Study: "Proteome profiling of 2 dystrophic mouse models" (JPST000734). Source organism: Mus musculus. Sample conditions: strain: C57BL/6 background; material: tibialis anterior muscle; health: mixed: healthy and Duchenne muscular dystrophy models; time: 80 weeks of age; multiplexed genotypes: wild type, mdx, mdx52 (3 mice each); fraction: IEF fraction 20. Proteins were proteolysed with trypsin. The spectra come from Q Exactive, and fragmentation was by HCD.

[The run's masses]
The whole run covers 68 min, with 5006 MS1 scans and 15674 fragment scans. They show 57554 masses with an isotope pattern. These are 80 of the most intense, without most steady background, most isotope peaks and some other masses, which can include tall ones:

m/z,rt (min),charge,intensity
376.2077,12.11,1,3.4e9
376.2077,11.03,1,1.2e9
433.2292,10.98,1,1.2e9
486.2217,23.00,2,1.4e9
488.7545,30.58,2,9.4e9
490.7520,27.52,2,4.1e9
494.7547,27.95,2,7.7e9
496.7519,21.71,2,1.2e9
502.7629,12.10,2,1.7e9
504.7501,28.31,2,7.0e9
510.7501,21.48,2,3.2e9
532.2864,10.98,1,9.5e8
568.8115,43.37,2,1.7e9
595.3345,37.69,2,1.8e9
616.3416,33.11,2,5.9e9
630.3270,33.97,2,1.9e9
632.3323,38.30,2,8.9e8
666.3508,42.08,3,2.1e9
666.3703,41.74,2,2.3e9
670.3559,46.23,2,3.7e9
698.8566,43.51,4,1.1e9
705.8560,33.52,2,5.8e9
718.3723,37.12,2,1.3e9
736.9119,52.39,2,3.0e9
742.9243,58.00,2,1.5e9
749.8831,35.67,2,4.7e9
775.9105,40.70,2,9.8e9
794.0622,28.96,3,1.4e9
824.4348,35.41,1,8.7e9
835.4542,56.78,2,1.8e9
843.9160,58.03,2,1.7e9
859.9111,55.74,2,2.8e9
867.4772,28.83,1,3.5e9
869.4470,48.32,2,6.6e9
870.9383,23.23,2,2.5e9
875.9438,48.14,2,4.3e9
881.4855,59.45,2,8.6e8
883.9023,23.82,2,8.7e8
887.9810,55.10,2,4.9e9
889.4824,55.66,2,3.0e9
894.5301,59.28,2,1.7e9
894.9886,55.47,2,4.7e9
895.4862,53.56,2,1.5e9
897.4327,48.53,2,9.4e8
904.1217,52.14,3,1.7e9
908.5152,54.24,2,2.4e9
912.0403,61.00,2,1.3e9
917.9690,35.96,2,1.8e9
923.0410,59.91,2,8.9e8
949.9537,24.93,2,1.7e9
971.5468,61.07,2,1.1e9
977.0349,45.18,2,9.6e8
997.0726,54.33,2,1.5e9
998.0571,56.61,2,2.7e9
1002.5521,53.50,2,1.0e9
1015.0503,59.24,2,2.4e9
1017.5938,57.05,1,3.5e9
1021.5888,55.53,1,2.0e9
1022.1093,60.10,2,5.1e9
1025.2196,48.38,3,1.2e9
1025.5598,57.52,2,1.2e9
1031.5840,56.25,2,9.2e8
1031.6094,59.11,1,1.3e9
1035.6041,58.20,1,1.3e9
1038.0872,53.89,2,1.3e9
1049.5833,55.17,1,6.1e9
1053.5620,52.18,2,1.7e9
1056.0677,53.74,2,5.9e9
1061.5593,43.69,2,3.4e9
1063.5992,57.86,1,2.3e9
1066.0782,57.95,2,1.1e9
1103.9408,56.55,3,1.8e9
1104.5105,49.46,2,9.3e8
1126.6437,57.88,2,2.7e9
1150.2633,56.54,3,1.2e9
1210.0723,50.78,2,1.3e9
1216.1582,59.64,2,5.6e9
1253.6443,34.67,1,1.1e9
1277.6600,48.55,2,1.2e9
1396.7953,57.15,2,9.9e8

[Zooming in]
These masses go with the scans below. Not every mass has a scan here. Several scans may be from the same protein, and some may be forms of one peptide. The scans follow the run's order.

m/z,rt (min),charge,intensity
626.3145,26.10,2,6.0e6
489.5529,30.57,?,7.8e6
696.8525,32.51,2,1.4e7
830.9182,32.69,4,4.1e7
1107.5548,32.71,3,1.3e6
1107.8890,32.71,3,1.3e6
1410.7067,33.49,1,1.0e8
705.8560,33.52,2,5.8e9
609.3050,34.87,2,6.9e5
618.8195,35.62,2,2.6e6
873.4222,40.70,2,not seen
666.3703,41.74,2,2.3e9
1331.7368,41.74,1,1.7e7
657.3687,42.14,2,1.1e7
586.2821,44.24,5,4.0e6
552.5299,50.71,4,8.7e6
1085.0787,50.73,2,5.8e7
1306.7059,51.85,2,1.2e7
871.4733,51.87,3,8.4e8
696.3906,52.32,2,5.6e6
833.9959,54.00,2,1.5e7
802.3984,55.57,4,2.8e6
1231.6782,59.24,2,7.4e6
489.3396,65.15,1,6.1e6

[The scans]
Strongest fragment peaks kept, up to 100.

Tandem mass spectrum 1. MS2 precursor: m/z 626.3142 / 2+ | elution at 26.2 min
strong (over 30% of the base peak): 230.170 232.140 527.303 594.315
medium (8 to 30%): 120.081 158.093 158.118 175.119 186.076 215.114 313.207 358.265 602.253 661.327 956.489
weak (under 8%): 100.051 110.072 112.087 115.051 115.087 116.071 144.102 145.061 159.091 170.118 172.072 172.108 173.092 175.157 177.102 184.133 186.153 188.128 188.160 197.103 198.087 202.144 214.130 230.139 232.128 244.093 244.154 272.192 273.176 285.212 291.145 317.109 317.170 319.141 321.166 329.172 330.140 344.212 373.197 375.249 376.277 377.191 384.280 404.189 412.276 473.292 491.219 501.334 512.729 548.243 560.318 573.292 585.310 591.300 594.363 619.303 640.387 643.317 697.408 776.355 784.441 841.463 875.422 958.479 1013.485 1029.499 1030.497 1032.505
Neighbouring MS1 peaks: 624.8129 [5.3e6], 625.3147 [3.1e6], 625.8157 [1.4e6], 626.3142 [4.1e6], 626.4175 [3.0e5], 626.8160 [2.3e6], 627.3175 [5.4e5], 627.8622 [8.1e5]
Ranking:
#1 [TMT6plex]-M[Oxidation]VDLGSGDGR - confident
Source protein: Adenine nucleotide translocase lysine N-methyltransferase (Antkmt, Q501J2)
Fragment assignments: y2 at 232.14; b3-64 at 527.30; precursor-64^2 at 594.32; cleaved tag at 230.17; y7 at 661.33; b8-64 at 956.49; y1-17 at 158.09; y2-17 at 215.11; y1 at 175.12; b4-64 at 640.39; b5-64 at 697.41; b2-64 at 412.28; Imm-R-17 at 112.09; b3-18 at 573.29; b3 at 591.30; b6-64 at 784.44; y9 at 875.42; y8 at 776.36; y6 at 548.24; b7-64 at 841.46; y3-17 at 330.14; y2-18 at 214.13; y7-18 at 643.32; y4 at 404.19; internal GSGD at 317.11; y5 at 491.22

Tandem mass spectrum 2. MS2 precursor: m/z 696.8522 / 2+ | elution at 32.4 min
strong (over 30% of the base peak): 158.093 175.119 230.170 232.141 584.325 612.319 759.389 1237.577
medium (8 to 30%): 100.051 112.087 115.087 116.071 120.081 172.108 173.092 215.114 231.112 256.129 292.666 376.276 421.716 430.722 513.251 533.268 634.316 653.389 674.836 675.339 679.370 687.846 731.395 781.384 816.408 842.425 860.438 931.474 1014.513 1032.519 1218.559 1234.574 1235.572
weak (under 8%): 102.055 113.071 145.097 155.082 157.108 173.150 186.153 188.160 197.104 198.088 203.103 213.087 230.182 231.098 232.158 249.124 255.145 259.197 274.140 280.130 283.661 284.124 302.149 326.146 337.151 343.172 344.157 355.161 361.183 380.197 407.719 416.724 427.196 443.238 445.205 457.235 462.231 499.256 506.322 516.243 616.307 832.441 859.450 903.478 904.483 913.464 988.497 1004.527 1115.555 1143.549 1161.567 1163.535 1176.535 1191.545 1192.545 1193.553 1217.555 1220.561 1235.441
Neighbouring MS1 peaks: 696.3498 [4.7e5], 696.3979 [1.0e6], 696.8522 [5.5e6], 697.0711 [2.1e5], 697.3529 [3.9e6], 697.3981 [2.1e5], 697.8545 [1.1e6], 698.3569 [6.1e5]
Ranking:
#1 [TMT6plex]-GD[Dehydrated]EVFTATEGR - leaning
#2 [TMT6plex]-GDE[Dehydrated]VFTATEGR - doubtful
Source protein: Myosin-binding protein C, fast-type (Mybpc2, Q5XKE0)
Fragment assignments (best match): y2 at 232.14; b4 at 612.32; a4 at 584.33; cleaved tag at 230.17; b5 at 759.39; y1-17 at 158.09; y1 at 175.12; b6 at 860.44; Imm-F at 120.08; y2-17 at 215.11; b3 at 513.25; b7 at 931.47; a5 at 731.40; b6-18 at 842.43; Imm-R-17 at 112.09; internal TA at 173.09; y7 at 781.38; precursor-18^2 at 687.85; y6 at 634.32; b8-18 at 1014.51; internal TAT-18 at 256.13; y5 at 533.27; internal FT-18 at 231.11; b8 at 1032.52; internal TE at 231.10; b7-18 at 913.46; y3 at 361.18; a6 at 832.44; y4-17 at 445.21; b9 at 1161.57; y4 at 462.23; internal TE-28 at 203.10; a8 at 1004.53; y1-18 at 157.11; internal TA-18 at 155.08; y3-17 at 344.16; internal TE-18 at 213.09; internal TA-28 at 145.10; Imm-E at 102.06; a7 at 903.48; internal FT at 249.12; y6-18 at 616.31; b9-18 at 1143.55; y3-18 at 343.17; y5-17 at 516.24; a1 at 259.20; internal TAT at 274.14

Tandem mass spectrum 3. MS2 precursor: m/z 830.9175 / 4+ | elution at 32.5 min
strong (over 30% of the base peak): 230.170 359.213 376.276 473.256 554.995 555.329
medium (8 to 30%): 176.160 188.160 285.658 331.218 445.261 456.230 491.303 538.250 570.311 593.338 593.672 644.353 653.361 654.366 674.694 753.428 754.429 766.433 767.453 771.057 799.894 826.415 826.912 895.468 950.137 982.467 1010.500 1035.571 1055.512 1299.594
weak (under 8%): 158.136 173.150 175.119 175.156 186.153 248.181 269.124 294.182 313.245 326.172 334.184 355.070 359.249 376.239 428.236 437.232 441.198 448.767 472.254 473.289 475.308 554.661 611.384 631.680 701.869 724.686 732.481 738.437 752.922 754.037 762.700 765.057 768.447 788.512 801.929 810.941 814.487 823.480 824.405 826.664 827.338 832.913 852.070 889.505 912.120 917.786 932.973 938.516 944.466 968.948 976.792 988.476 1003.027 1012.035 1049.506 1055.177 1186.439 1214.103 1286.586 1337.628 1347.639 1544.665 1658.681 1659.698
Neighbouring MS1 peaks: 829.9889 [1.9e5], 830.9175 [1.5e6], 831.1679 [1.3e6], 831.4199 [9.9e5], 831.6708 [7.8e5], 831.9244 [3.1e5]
Ranking:
#1 [TMT6plex]-ENPPVEDSSDEDDK[TMT6plex]RNPGNLYDK[TMT6plex] - confident
Source protein: Dolichyl-diphosphooligosaccharide--protein glycosyltransferase subunit STT3B (Stt3b, Q3TDQ1)
Fragment assignments: y1 at 376.28; cleaved tag at 230.17; b2 at 473.26; y10^3 isotope at 555.33; y10^3 at 555.00; b1 at 359.21; y3 at 654.37; y11^3 isotope at 593.67; y2 at 491.30; y13^3 at 674.69; y11^3 at 593.34; b7 at 1010.50; a2 at 445.26; a1 at 331.22; b5 at 766.43; y7 at 1035.57; y16^3 at 771.06; precursor-17^4 isotope at 826.91; y21^3 at 950.14; y9-18^2 at 644.35; internal PPVED at 538.25; b3 at 570.31; precursor-18^4 at 826.42; b6 at 895.47; y4 at 767.45; y9^2 at 653.36; b22^3 at 982.47; b2-17 at 456.23; b10 at 1299.59; y20^3 at 917.79; b13 isotope at 1659.70; y12^3 at 631.68; precursor-17^4 at 826.66; b16^3 at 762.70; internal NPG at 269.12; b19^3 at 852.07; y6 at 938.52; b13 at 1658.68; y1-17 at 359.25; internal PVE at 326.17; y2-18 at 473.29; b15^3 at 724.69; y10-17^2 at 823.48; internal PVED at 441.20; y13-17^2 at 1003.03; a5 at 738.44; y11^2 at 889.51; internal PPV at 294.18

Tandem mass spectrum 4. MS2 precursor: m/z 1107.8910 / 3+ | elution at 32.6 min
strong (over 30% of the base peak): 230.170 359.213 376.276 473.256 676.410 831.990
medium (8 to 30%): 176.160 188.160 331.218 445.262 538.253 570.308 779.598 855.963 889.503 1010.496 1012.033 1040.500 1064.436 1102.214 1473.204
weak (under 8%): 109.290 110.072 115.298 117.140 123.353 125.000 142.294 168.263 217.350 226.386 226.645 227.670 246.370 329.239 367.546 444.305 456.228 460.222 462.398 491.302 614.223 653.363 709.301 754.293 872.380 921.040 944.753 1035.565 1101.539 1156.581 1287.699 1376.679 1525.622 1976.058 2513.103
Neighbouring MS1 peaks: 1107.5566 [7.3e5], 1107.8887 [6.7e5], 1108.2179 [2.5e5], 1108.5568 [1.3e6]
Ranking:
#1 [TMT6plex]-ENPPVEDSSDEDDK[TMT6plex]RNPGNLYDK[TMT6plex] isolated at M+1 - fairly confident
Source protein: Dolichyl-diphosphooligosaccharide--protein glycosyltransferase subunit STT3B (Stt3b, Q3TDQ1)
Fragment assignments: cleaved tag at 230.17; y1 at 376.28; b2 at 473.26; y10^2 at 831.99; b1 at 359.21; a1 at 331.22; a2 at 445.26; b7 at 1010.50; y11^2 at 889.50; internal PPVED at 538.25; b22^2 at 1473.20; b3 at 570.31; y7 at 1035.57; y2 at 491.30; precursor-18^3 at 1101.54; y9-18 at 1287.70; b2-17 at 456.23; y9^2 at 653.36

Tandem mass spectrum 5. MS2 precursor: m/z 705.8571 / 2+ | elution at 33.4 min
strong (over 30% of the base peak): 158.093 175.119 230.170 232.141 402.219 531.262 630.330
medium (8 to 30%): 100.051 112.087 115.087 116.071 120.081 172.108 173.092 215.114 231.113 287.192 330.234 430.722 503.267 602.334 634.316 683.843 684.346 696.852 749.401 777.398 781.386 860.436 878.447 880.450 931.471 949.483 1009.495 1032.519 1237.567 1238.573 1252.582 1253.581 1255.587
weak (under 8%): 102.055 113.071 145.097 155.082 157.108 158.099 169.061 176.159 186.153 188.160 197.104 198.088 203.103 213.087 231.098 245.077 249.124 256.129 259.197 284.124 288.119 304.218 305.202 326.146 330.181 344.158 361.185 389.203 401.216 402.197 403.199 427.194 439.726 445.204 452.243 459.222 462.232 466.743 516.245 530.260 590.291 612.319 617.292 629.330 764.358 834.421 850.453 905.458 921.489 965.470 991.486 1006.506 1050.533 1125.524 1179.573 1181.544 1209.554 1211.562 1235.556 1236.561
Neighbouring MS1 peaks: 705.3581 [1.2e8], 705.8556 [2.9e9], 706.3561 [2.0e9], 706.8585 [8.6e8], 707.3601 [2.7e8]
Ranking:
#1 [TMT6plex]-GDEVFTATEGR - confident
Source protein: Myosin-binding protein C, fast-type (Mybpc2, Q5XKE0)
Fragment assignments: y2 at 232.14; b2 at 402.22; b4 at 630.33; b3 at 531.26; y1-17 at 158.09; cleaved tag at 230.17; y1 at 175.12; b5 at 777.40; Imm-F at 120.08; y9 at 1009.50; y2-17 at 215.11; a3 at 503.27; y8 at 880.45; b6-18 at 860.44; b6 at 878.45; b7 at 949.48; a4 at 602.33; Imm-R-17 at 112.09; b1 at 287.19; y7 at 781.39; a5 at 749.40; internal FT-18 at 231.11; y6 at 634.32; precursor-18^2 at 696.85; b7-18 at 931.47; internal TA at 173.09; b8-18 at 1032.52; y4 at 462.23; y9-18 at 991.49; y3 at 361.19; internal TE at 231.10; a6 at 850.45; b8 at 1050.53; Imm-E at 102.06; y4-17 at 445.20; b9 at 1179.57; internal TA-18 at 155.08; y1-18 at 157.11; a1 at 259.20; y3-17 at 344.16; a7 at 921.49; internal TE-28 at 203.10; internal TA-28 at 145.10; internal DE at 245.08; y7-17 at 764.36; internal TEG at 288.12; internal FT at 249.12; b4-18 at 612.32; y5-17 at 516.25; internal TE-18 at 213.09; y6-17 at 617.29

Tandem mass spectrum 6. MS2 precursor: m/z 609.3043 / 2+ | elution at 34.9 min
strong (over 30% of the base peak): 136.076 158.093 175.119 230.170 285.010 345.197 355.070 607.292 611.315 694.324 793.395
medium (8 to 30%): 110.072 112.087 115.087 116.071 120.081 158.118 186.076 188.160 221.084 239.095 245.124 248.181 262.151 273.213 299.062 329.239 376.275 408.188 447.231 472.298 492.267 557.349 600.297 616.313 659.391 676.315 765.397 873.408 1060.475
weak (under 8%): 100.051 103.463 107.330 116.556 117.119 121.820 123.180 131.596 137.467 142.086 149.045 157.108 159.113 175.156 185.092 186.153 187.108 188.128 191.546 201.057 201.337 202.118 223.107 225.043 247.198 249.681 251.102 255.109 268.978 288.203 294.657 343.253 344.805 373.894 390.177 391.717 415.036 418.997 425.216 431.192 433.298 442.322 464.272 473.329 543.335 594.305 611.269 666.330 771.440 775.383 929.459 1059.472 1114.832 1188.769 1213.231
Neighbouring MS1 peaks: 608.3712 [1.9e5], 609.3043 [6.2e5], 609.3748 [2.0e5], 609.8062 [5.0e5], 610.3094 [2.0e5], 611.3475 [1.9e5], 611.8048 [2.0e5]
Ranking:
#1 [TMT6plex]-DFDSVYSR - confident
Source protein: Small G protein signaling modulator 3 (Sgsm3, Q8VCZ6)
Fragment assignments: cleaved tag at 230.17; y5 at 611.32; b3 at 607.29; y1 at 175.12; Imm-Y at 136.08; b4 at 694.32; y1-17 at 158.09; b1 at 345.20; b5 at 793.40; y7 at 873.41; y2-17 at 245.12; a5 at 765.40; y3-17 at 408.19; b4-18 at 676.32; precursor-18^2 at 600.30; Imm-R-17 at 112.09; Imm-F at 120.08; b2 at 492.27; y2 at 262.15; b5-18 at 775.38; a4 at 666.33; internal YS at 251.10; y1-18 at 157.11; a2 at 464.27; y3 at 425.22; internal YS-28 at 223.11; internal SV-28 at 159.11; internal SV at 187.11

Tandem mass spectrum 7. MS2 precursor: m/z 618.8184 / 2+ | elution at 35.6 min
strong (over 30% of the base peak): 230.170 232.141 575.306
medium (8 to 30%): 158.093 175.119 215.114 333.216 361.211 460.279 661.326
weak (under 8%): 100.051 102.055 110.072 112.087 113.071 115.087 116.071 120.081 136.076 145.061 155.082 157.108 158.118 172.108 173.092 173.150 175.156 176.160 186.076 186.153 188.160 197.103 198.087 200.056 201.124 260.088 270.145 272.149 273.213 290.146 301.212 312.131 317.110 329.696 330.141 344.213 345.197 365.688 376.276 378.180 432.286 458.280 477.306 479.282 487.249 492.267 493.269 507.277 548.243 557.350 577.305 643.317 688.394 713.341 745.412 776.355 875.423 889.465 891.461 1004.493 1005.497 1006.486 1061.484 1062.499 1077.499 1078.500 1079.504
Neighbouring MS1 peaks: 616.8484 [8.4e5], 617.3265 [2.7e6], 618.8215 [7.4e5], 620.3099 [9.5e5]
Ranking:
#1 [TMT6plex]-MVDLGSGDGR isolated at M+1 - confident
Source protein: Adenine nucleotide translocase lysine N-methyltransferase (Antkmt, Q501J2)
Fragment assignments: y2 at 232.14; cleaved tag at 230.17; b3 at 575.31; y7 at 661.33; b1 at 361.21; y1 at 175.12; y1-17 at 158.09; a1 at 333.22; y2-17 at 215.11; b2 at 460.28; Imm-R-17 at 112.09; b8 isotope at 1005.50; b5 at 745.41; b8 at 1004.49; b4 at 688.39; a2 at 432.29; y1-18 at 157.11; y8 at 776.36; y9 at 875.42; y3-17 at 330.14; y6 at 548.24; b7 at 889.47; internal GSGD at 317.11; y7-18 at 643.32; internal GS at 145.06; internal SGD at 260.09

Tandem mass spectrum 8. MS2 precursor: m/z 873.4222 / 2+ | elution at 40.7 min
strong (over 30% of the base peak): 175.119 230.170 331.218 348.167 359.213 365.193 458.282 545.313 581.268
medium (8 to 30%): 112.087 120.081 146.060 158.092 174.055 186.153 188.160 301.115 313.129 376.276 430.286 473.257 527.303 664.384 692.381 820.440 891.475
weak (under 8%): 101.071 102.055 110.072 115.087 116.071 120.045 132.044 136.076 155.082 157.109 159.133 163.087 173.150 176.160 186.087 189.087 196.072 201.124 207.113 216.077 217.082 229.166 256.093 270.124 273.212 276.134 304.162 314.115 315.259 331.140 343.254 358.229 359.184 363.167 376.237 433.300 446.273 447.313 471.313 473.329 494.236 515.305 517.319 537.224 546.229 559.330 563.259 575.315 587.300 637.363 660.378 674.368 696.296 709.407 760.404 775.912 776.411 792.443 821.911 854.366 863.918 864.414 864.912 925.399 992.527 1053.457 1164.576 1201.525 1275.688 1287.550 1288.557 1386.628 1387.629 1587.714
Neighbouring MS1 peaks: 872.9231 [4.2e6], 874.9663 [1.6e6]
Ranking:
#1 [TMT6plex]-EDIQSVM[Oxidation]TEVRR with a calcium ion in place of two protons (+37.947 Da); the site is not settled - fairly confident
Source protein: Coatomer subunit beta (Copb1, Q9JIF7)
Fragment assignments: cleaved tag at 230.17; b1 at 359.21; y1 at 175.12; y2 at 331.22; y1-17 at 158.09; y3 at 430.29; Imm-R-17 at 112.09; y1-18 at 157.11; y11 at 1387.63; precursor-17^2 at 864.91; precursor-18^2 at 864.41; Imm-Q at 101.07; Imm-E at 102.06; y4 at 559.33; y5 at 660.38

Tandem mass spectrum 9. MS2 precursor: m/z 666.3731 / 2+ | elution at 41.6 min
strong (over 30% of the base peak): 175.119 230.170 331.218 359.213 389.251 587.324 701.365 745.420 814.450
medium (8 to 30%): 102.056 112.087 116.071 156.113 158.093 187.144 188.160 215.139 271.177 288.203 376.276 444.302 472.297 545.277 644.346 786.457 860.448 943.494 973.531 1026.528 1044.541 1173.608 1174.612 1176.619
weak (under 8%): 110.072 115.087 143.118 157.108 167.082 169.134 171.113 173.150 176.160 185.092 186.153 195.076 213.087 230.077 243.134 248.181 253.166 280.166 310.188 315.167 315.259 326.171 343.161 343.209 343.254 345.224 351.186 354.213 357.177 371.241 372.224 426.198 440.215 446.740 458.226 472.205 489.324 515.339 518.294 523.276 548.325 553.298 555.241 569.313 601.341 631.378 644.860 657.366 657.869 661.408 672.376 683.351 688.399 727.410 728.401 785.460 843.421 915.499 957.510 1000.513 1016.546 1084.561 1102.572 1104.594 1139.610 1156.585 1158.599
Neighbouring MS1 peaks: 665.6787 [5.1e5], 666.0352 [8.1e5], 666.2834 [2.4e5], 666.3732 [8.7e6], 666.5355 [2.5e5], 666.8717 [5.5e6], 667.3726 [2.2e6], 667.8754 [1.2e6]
Ranking:
#1 [TMT6plex]-EIDGGLETLR - confident
Source protein: Electron transfer flavoprotein subunit beta (Etfb, Q9DCW4)
Fragment assignments: y7 at 745.42; y1 at 175.12; cleaved tag at 230.17; b3 at 587.32; b1 at 359.21; b5 at 701.37; a1 at 331.22; y3 at 389.25; b6 at 814.45; b7 at 943.49; b2 at 472.30; y1-17 at 158.09; internal TL-28 at 187.14; y9 at 973.53; b4 at 644.35; a6 at 786.46; b8-18 at 1026.53; y2-17 at 271.18; a2 at 444.30; y8 at 860.45; b8 at 1044.54; Imm-R-17 at 112.09; internal TL at 215.14; y2 at 288.20; Imm-E at 102.06; precursor-18^2 isotope at 657.87; y3-17 at 372.22; y1-18 at 157.11; precursor-18^2 at 657.37; internal LE at 243.13; a7 at 915.50; y7-18 at 727.41; y7-17 at 728.40; y4 at 518.29; internal IDGG at 343.16; y6 at 688.40; b3-18 at 569.31; y3-18 at 371.24; internal GGLE at 357.18; internal GL-28 at 143.12; internal GL at 171.11; y5 at 631.38; internal DGG at 230.08; a8 at 1016.55; b5-18 at 683.35; y8-17 at 843.42; b9-18 at 1139.61
Another precursor seems to contribute: [TMT6plex]-IEEALGDK[TMT6plex] (2+), giving y1 at 376.28; y3 at 548.33; b3 at 601.34; y4 at 661.41; b4 at 672.38; b5 at 785.46; b7 at 957.51

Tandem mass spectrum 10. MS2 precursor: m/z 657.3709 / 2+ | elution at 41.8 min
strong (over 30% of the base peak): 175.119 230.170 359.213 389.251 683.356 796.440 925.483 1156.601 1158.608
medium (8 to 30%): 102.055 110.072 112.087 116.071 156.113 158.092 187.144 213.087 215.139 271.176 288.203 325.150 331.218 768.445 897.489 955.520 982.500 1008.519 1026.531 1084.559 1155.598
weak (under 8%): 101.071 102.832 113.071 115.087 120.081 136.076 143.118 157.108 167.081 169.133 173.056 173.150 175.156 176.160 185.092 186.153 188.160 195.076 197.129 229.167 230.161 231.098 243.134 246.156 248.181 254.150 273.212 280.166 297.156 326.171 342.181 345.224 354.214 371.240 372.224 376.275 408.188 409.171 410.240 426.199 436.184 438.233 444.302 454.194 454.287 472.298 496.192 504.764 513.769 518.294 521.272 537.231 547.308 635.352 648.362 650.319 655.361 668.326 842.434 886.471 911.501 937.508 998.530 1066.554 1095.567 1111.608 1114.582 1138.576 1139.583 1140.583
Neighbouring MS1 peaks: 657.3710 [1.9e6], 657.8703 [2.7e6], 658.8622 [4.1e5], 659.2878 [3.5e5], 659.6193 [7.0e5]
Relative to scan 9, this peptide measures about 18.00 Da lighter. Shared peaks include scan 9's b1, b2, y1, y2, y3 and y4. Moved by the same mass: that scan's b5 to 683.36, b6 to 796.44, b7 to 925.48, b8 to 1026.53, y8 to 842.43.
Ranking:
#1 [TMT6plex]-EID[Dehydrated]GGLETLR - fairly confident
Source protein: Electron transfer flavoprotein subunit beta (Etfb, Q9DCW4)
Fragment assignments: y1 at 175.12; cleaved tag at 230.17; b5 at 683.36; b6 at 796.44; b7 at 925.48; b1 at 359.21; y3 at 389.25; y9 at 955.52; a6 at 768.45; a1 at 331.22; y1-17 at 158.09; internal TL-28 at 187.14; b8 at 1026.53; b8-18 at 1008.52; Imm-E at 102.06; y2-17 at 271.18; y2 at 288.20; internal TL at 215.14; Imm-R-17 at 112.09; internal ID[Dehydrated]GG at 325.15; a7 at 897.49; internal ET-18 at 213.09; y8 at 842.43; b2 at 472.30; a5 at 655.36; precursor-18^2 at 648.36; y3-17 at 372.22; y1-18 at 157.11; internal LE at 243.13; a8 at 998.53; internal TL-18 at 197.13; b2-18 at 454.29; a2 at 444.30; y4 at 518.29; y3-18 at 371.24; internal ET at 231.10; y9-18 at 937.51

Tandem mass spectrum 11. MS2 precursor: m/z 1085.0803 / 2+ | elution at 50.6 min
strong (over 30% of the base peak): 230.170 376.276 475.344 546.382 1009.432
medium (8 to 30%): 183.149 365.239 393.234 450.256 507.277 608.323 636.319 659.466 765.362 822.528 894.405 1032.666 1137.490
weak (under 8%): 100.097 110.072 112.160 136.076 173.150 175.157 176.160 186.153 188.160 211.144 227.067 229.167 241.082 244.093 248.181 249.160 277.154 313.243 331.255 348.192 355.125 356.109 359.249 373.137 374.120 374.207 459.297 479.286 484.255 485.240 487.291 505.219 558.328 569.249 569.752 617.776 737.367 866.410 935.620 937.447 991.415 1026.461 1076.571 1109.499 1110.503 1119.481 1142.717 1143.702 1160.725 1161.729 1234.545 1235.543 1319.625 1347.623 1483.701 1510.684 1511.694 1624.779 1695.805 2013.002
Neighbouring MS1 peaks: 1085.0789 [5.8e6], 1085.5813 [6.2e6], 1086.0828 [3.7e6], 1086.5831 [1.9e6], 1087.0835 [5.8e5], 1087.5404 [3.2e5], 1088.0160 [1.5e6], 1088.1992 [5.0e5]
Ranking:
#1 [TMT6plex]-YGGEEEDQPIYLAVK[TMT6plex] - confident
Source protein: Neudesin (Nenf, Q9CQ45)
Fragment assignments: cleaved tag at 230.17; y1 at 376.28; b7 at 1009.43; y3 at 546.38; y2 at 475.34; b4 at 636.32; b8 at 1137.49; b1 at 393.23; y4 at 659.47; b5 at 765.36; a1 at 365.24; y5 at 822.53; internal PI-28 at 183.15; b6 at 894.41; y7 at 1032.67; a4 at 608.32; b2 at 450.26; b3 at 507.28; Imm-Y at 136.08; internal PI at 211.14; internal PIY at 374.21; a5 at 737.37; a6 at 866.41; internal DQ at 244.09; y8-17 at 1143.70; b10 at 1347.62; b11 isotope at 1511.69; y8 isotope at 1161.73; a8 isotope at 1110.50; internal IY at 277.15; internal PIYLA at 558.33; internal IY-28 at 249.16; y8 at 1160.73; b7-18 at 991.42; internal YLA at 348.19; a8 at 1109.50; b11 at 1510.68; internal EDQ-18 at 355.13; b9 isotope at 1235.54; b8-18 at 1119.48; a10 at 1319.63; b9 at 1234.55; precursor-17^2 at 1076.57; internal EDQ at 373.14; internal EED-18 at 356.11; internal PIYL at 487.29; y6 at 935.62; a3 at 479.29; y1-17 at 359.25; internal EED at 374.12

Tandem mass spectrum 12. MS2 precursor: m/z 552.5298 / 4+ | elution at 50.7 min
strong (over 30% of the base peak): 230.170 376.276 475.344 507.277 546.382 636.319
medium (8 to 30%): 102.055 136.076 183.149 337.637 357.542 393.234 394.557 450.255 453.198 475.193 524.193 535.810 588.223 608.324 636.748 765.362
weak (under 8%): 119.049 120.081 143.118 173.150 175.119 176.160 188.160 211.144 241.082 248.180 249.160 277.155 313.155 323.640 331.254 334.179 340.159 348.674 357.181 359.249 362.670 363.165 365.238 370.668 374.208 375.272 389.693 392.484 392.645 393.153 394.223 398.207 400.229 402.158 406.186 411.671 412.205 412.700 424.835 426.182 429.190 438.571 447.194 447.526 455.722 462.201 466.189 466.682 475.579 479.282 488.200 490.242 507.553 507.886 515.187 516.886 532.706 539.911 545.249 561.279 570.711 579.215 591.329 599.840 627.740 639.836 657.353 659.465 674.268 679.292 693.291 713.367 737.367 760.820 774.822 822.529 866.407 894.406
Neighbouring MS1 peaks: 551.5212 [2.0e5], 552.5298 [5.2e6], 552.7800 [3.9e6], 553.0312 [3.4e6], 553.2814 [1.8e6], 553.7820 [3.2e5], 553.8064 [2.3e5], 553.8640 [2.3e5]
Ranking: no reliable match

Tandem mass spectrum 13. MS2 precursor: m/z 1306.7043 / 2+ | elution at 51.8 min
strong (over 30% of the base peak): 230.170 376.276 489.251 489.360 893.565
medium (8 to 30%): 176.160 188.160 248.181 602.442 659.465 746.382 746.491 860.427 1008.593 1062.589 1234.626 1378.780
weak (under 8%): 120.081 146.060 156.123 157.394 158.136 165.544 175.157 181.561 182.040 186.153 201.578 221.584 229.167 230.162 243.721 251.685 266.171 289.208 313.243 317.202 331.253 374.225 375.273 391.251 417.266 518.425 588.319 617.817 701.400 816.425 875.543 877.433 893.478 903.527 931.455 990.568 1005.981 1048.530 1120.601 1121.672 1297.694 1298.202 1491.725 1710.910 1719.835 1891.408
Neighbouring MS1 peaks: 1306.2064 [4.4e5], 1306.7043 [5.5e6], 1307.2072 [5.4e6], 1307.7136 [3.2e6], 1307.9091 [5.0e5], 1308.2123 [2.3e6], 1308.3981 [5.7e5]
Ranking:
#1 [TMT6plex]-SGDGK[TMT6plex]SEDAGELDFSGLLK[TMT6plex] - confident
Source protein: Myosin-binding protein C, fast-type (Mybpc2, Q5XKE0)
Fragment assignments: cleaved tag at 230.17; y1 at 376.28; b3 at 489.25; y6 at 893.57; y2 at 489.36; y4 at 659.47; b8 at 1234.63; y11 at 1378.78; b13^2 at 860.43; y16^2 at 1062.59; y5 at 746.49; b11^2 at 746.38; y7 at 1008.59; y3 at 602.44; b11 at 1491.73; precursor-17^2 at 1298.20; b13 at 1719.84; y6-18 at 875.54; y8 at 1121.67; b5 at 903.53; b16^2 at 1005.98; precursor-18^2 at 1297.69; b1 at 317.20; Imm-F at 120.08; b6 at 990.57; b2 at 374.23; a1 at 289.21

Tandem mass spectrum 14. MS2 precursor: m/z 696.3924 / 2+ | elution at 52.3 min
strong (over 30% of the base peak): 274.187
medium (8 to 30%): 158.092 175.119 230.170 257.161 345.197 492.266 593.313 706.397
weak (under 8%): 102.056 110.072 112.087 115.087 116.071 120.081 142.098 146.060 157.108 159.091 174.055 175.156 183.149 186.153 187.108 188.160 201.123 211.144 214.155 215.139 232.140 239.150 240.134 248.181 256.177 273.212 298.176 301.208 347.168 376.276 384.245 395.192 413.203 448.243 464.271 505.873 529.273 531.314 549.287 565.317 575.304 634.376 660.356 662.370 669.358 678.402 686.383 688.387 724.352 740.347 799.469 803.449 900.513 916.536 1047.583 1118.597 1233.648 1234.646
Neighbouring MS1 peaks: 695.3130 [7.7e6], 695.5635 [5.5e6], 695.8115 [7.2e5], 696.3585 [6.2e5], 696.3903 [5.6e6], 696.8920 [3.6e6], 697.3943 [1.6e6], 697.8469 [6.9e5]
Ranking:
#1 [TMT6plex]-DFTLPISDVR - confident
Source protein: Monofunctional C1-tetrahydrofolate synthase, mitochondrial (Mthfd1l, Q3V3R1)
Fragment assignments: y2 at 274.19; y1 at 175.12; b3 at 593.31; b4 at 706.40; b1 at 345.20; cleaved tag at 230.17; b2 at 492.27; y2-17 at 257.16; y1-17 at 158.09; a4 at 678.40; b3-18 at 575.30; a2 at 464.27; b4-18 at 688.39; y9 at 1047.58; Imm-F at 120.08; internal LP-28 at 183.15; internal PISD at 413.20; b8 at 1118.60; a3 at 565.32; y6 at 686.38; Imm-R-17 at 112.09; internal LP at 211.14; y1-18 at 157.11; internal PIS at 298.18; b5 at 803.45; y2-18 at 256.18; b6 at 916.54; internal TL at 215.14; y6-17 at 669.36; y8 at 900.51; internal IS at 201.12; y7 at 799.47

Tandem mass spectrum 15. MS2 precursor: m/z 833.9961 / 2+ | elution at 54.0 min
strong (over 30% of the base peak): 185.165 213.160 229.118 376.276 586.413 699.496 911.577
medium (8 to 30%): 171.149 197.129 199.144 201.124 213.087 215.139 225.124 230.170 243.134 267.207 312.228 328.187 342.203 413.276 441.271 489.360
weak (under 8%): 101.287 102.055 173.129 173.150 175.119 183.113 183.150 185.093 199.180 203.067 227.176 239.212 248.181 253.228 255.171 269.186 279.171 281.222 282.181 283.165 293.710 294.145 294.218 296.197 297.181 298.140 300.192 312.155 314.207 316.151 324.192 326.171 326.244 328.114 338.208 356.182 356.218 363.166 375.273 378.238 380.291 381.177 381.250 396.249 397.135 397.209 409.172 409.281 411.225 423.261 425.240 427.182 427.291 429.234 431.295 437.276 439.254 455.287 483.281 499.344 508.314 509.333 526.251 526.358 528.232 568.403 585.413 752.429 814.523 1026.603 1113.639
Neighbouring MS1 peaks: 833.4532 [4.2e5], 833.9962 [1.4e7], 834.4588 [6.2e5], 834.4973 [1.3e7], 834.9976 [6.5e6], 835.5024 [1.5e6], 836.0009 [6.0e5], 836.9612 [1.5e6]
Ranking:
#1 LVVEISDPDLPLK[TMT6plex] - confident
Source protein: Myosin-binding protein C, fast-type (Mybpc2, Q5XKE0)
Fragment assignments: b2 at 213.16; y3 at 586.41; a2 at 185.17; internal VE at 229.12; y1 at 376.28; y4 at 699.50; y6 at 911.58; internal VEI at 342.20; b3 at 312.23; internal IS at 201.12; internal DP at 213.09; b4 at 441.27; cleaved tag at 230.17; internal EI at 243.13; internal VVE at 328.19; internal VV at 199.14; internal EI-28 at 215.14; internal VV-28 at 171.15; a4 at 413.28; y2 at 489.36; internal EI-18 at 225.12; internal ISD-18 at 298.14; internal PDL at 326.17; internal ISD at 316.15; internal DPD at 328.11; b3-18 at 294.22; internal SD at 203.07; y5 at 814.52; internal VEI-18 at 324.19; y8 at 1113.64; internal IS-18 at 183.11; internal VEIS at 429.23; y3-18 at 568.40; internal DP-28 at 185.09; y7 at 1026.60; Imm-E at 102.06; b4-18 at 423.26; internal IS-28 at 173.13; internal DLPL at 439.25

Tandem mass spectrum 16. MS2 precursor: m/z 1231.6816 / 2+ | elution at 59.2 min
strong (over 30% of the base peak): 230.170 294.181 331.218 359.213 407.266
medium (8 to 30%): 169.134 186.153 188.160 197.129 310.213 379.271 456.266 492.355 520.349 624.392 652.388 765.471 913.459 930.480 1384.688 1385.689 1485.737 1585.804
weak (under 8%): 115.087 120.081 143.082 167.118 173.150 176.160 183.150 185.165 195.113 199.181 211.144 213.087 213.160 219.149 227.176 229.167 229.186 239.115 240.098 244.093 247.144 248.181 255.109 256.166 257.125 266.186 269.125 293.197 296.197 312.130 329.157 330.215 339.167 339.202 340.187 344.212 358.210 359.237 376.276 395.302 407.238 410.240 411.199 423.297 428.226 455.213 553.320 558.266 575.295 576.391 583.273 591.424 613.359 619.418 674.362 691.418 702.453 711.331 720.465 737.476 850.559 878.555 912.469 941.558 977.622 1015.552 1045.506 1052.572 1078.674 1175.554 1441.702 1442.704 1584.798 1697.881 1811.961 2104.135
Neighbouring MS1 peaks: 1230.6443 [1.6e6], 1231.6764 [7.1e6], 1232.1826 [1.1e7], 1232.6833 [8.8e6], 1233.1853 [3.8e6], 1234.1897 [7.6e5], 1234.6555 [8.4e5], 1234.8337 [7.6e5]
Ranking:
#1 [TMT6plex]-EPPVLIVTPLEDQQVFVGD[Dehydrated]R - leaning
Source protein: Myosin-binding protein C, fast-type (Mybpc2, Q5XKE0), if the peptide is right
Fragment assignments: cleaved tag at 230.17; b1 at 359.21; a1 at 331.22; internal PPVL at 407.27; internal PPV at 294.18; y8 at 930.48; internal PPVLI at 520.35; b4 at 652.39; b5 at 765.47; b2 at 456.27; y12 isotope at 1385.69; internal PVL at 310.21; y12 at 1384.69; y14 isotope at 1585.80; a4 at 624.39; y8-17 at 913.46; y13 at 1485.74; y14 at 1584.80; internal PPVLIV at 619.42; b6 at 878.56; y3 at 329.16; Imm-F at 120.08; y5 at 575.30; y9 at 1045.51; b7 at 977.62; y4 at 428.23; y8-18 at 912.47; internal PVLI at 423.30; a5 at 737.48; y15 at 1697.88; internal PLED at 455.21; y4-17 at 411.20; y6 at 674.36; internal PLE at 340.19; a6 at 850.56; y19^2 at 1052.57; b3 at 553.32; b8 at 1078.67; y19 at 2104.14; y3-17 at 312.13; internal PLEDQ at 583.27; internal PLEDQQ at 711.33; y2-17 at 255.11; y5-17 at 558.27

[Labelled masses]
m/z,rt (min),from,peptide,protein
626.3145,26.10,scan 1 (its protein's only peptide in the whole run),[TMT6plex]-M[Oxidation]VDLGSGDGR,Antkmt (rests on one peptide)
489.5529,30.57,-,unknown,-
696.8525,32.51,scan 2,[TMT6plex]-GD[Dehydrated]EVFTATEGR (site uncertain),Mybpc2
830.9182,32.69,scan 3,[TMT6plex]-ENPPVEDSSDEDDK[TMT6plex]RNPGNLYDK[TMT6plex],Stt3b
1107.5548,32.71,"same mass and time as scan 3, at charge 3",[TMT6plex]-ENPPVEDSSDEDDK[TMT6plex]RNPGNLYDK[TMT6plex],Stt3b
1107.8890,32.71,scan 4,[TMT6plex]-ENPPVEDSSDEDDK[TMT6plex]RNPGNLYDK[TMT6plex] isolated at M+1,Stt3b
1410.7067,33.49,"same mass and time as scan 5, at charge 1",[TMT6plex]-GDEVFTATEGR,Mybpc2
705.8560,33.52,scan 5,[TMT6plex]-GDEVFTATEGR,Mybpc2
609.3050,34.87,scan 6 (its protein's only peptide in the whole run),[TMT6plex]-DFDSVYSR,Sgsm3 (rests on one peptide)
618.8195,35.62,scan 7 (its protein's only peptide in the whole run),[TMT6plex]-MVDLGSGDGR isolated at M+1,Antkmt (rests on one peptide)
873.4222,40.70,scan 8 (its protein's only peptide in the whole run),"[TMT6plex]-EDIQSVM[Oxidation]TEVRR plus a calcium ion in place of two protons (+37.947 Da), site not determined",Copb1 (rests on one peptide)
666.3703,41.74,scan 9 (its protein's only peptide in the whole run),[TMT6plex]-EIDGGLETLR,Etfb (rests on one peptide)
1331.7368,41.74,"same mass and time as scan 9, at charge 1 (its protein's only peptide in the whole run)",[TMT6plex]-EIDGGLETLR,Etfb (rests on one peptide)
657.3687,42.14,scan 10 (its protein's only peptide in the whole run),[TMT6plex]-EID[Dehydrated]GGLETLR,Etfb (rests on one peptide)
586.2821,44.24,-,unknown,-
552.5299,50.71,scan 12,unknown,-
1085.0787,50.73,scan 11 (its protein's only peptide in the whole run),[TMT6plex]-YGGEEEDQPIYLAVK[TMT6plex],Nenf (rests on one peptide)
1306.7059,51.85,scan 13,[TMT6plex]-SGDGK[TMT6plex]SEDAGELDFSGLLK[TMT6plex],Mybpc2
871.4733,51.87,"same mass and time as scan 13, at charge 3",[TMT6plex]-SGDGK[TMT6plex]SEDAGELDFSGLLK[TMT6plex],Mybpc2
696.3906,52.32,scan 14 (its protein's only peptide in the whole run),[TMT6plex]-DFTLPISDVR,Mthfd1l (rests on one peptide)
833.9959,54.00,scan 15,LVVEISDPDLPLK[TMT6plex],Mybpc2
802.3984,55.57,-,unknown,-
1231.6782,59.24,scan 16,[TMT6plex]-EPPVLIVTPLEDQQVFVGD[Dehydrated]R (uncertain),"Mybpc2, if the peptide is right"
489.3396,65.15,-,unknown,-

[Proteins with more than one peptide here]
- Scans 2, 5, 13 and 15: 3 peptides of Myosin-binding protein C, fast-type (Mybpc2, Q5XKE0). These scans cover residues 167-185, 271-283 and 576-586 of its 1136 residues. Scan 16 may belong here too.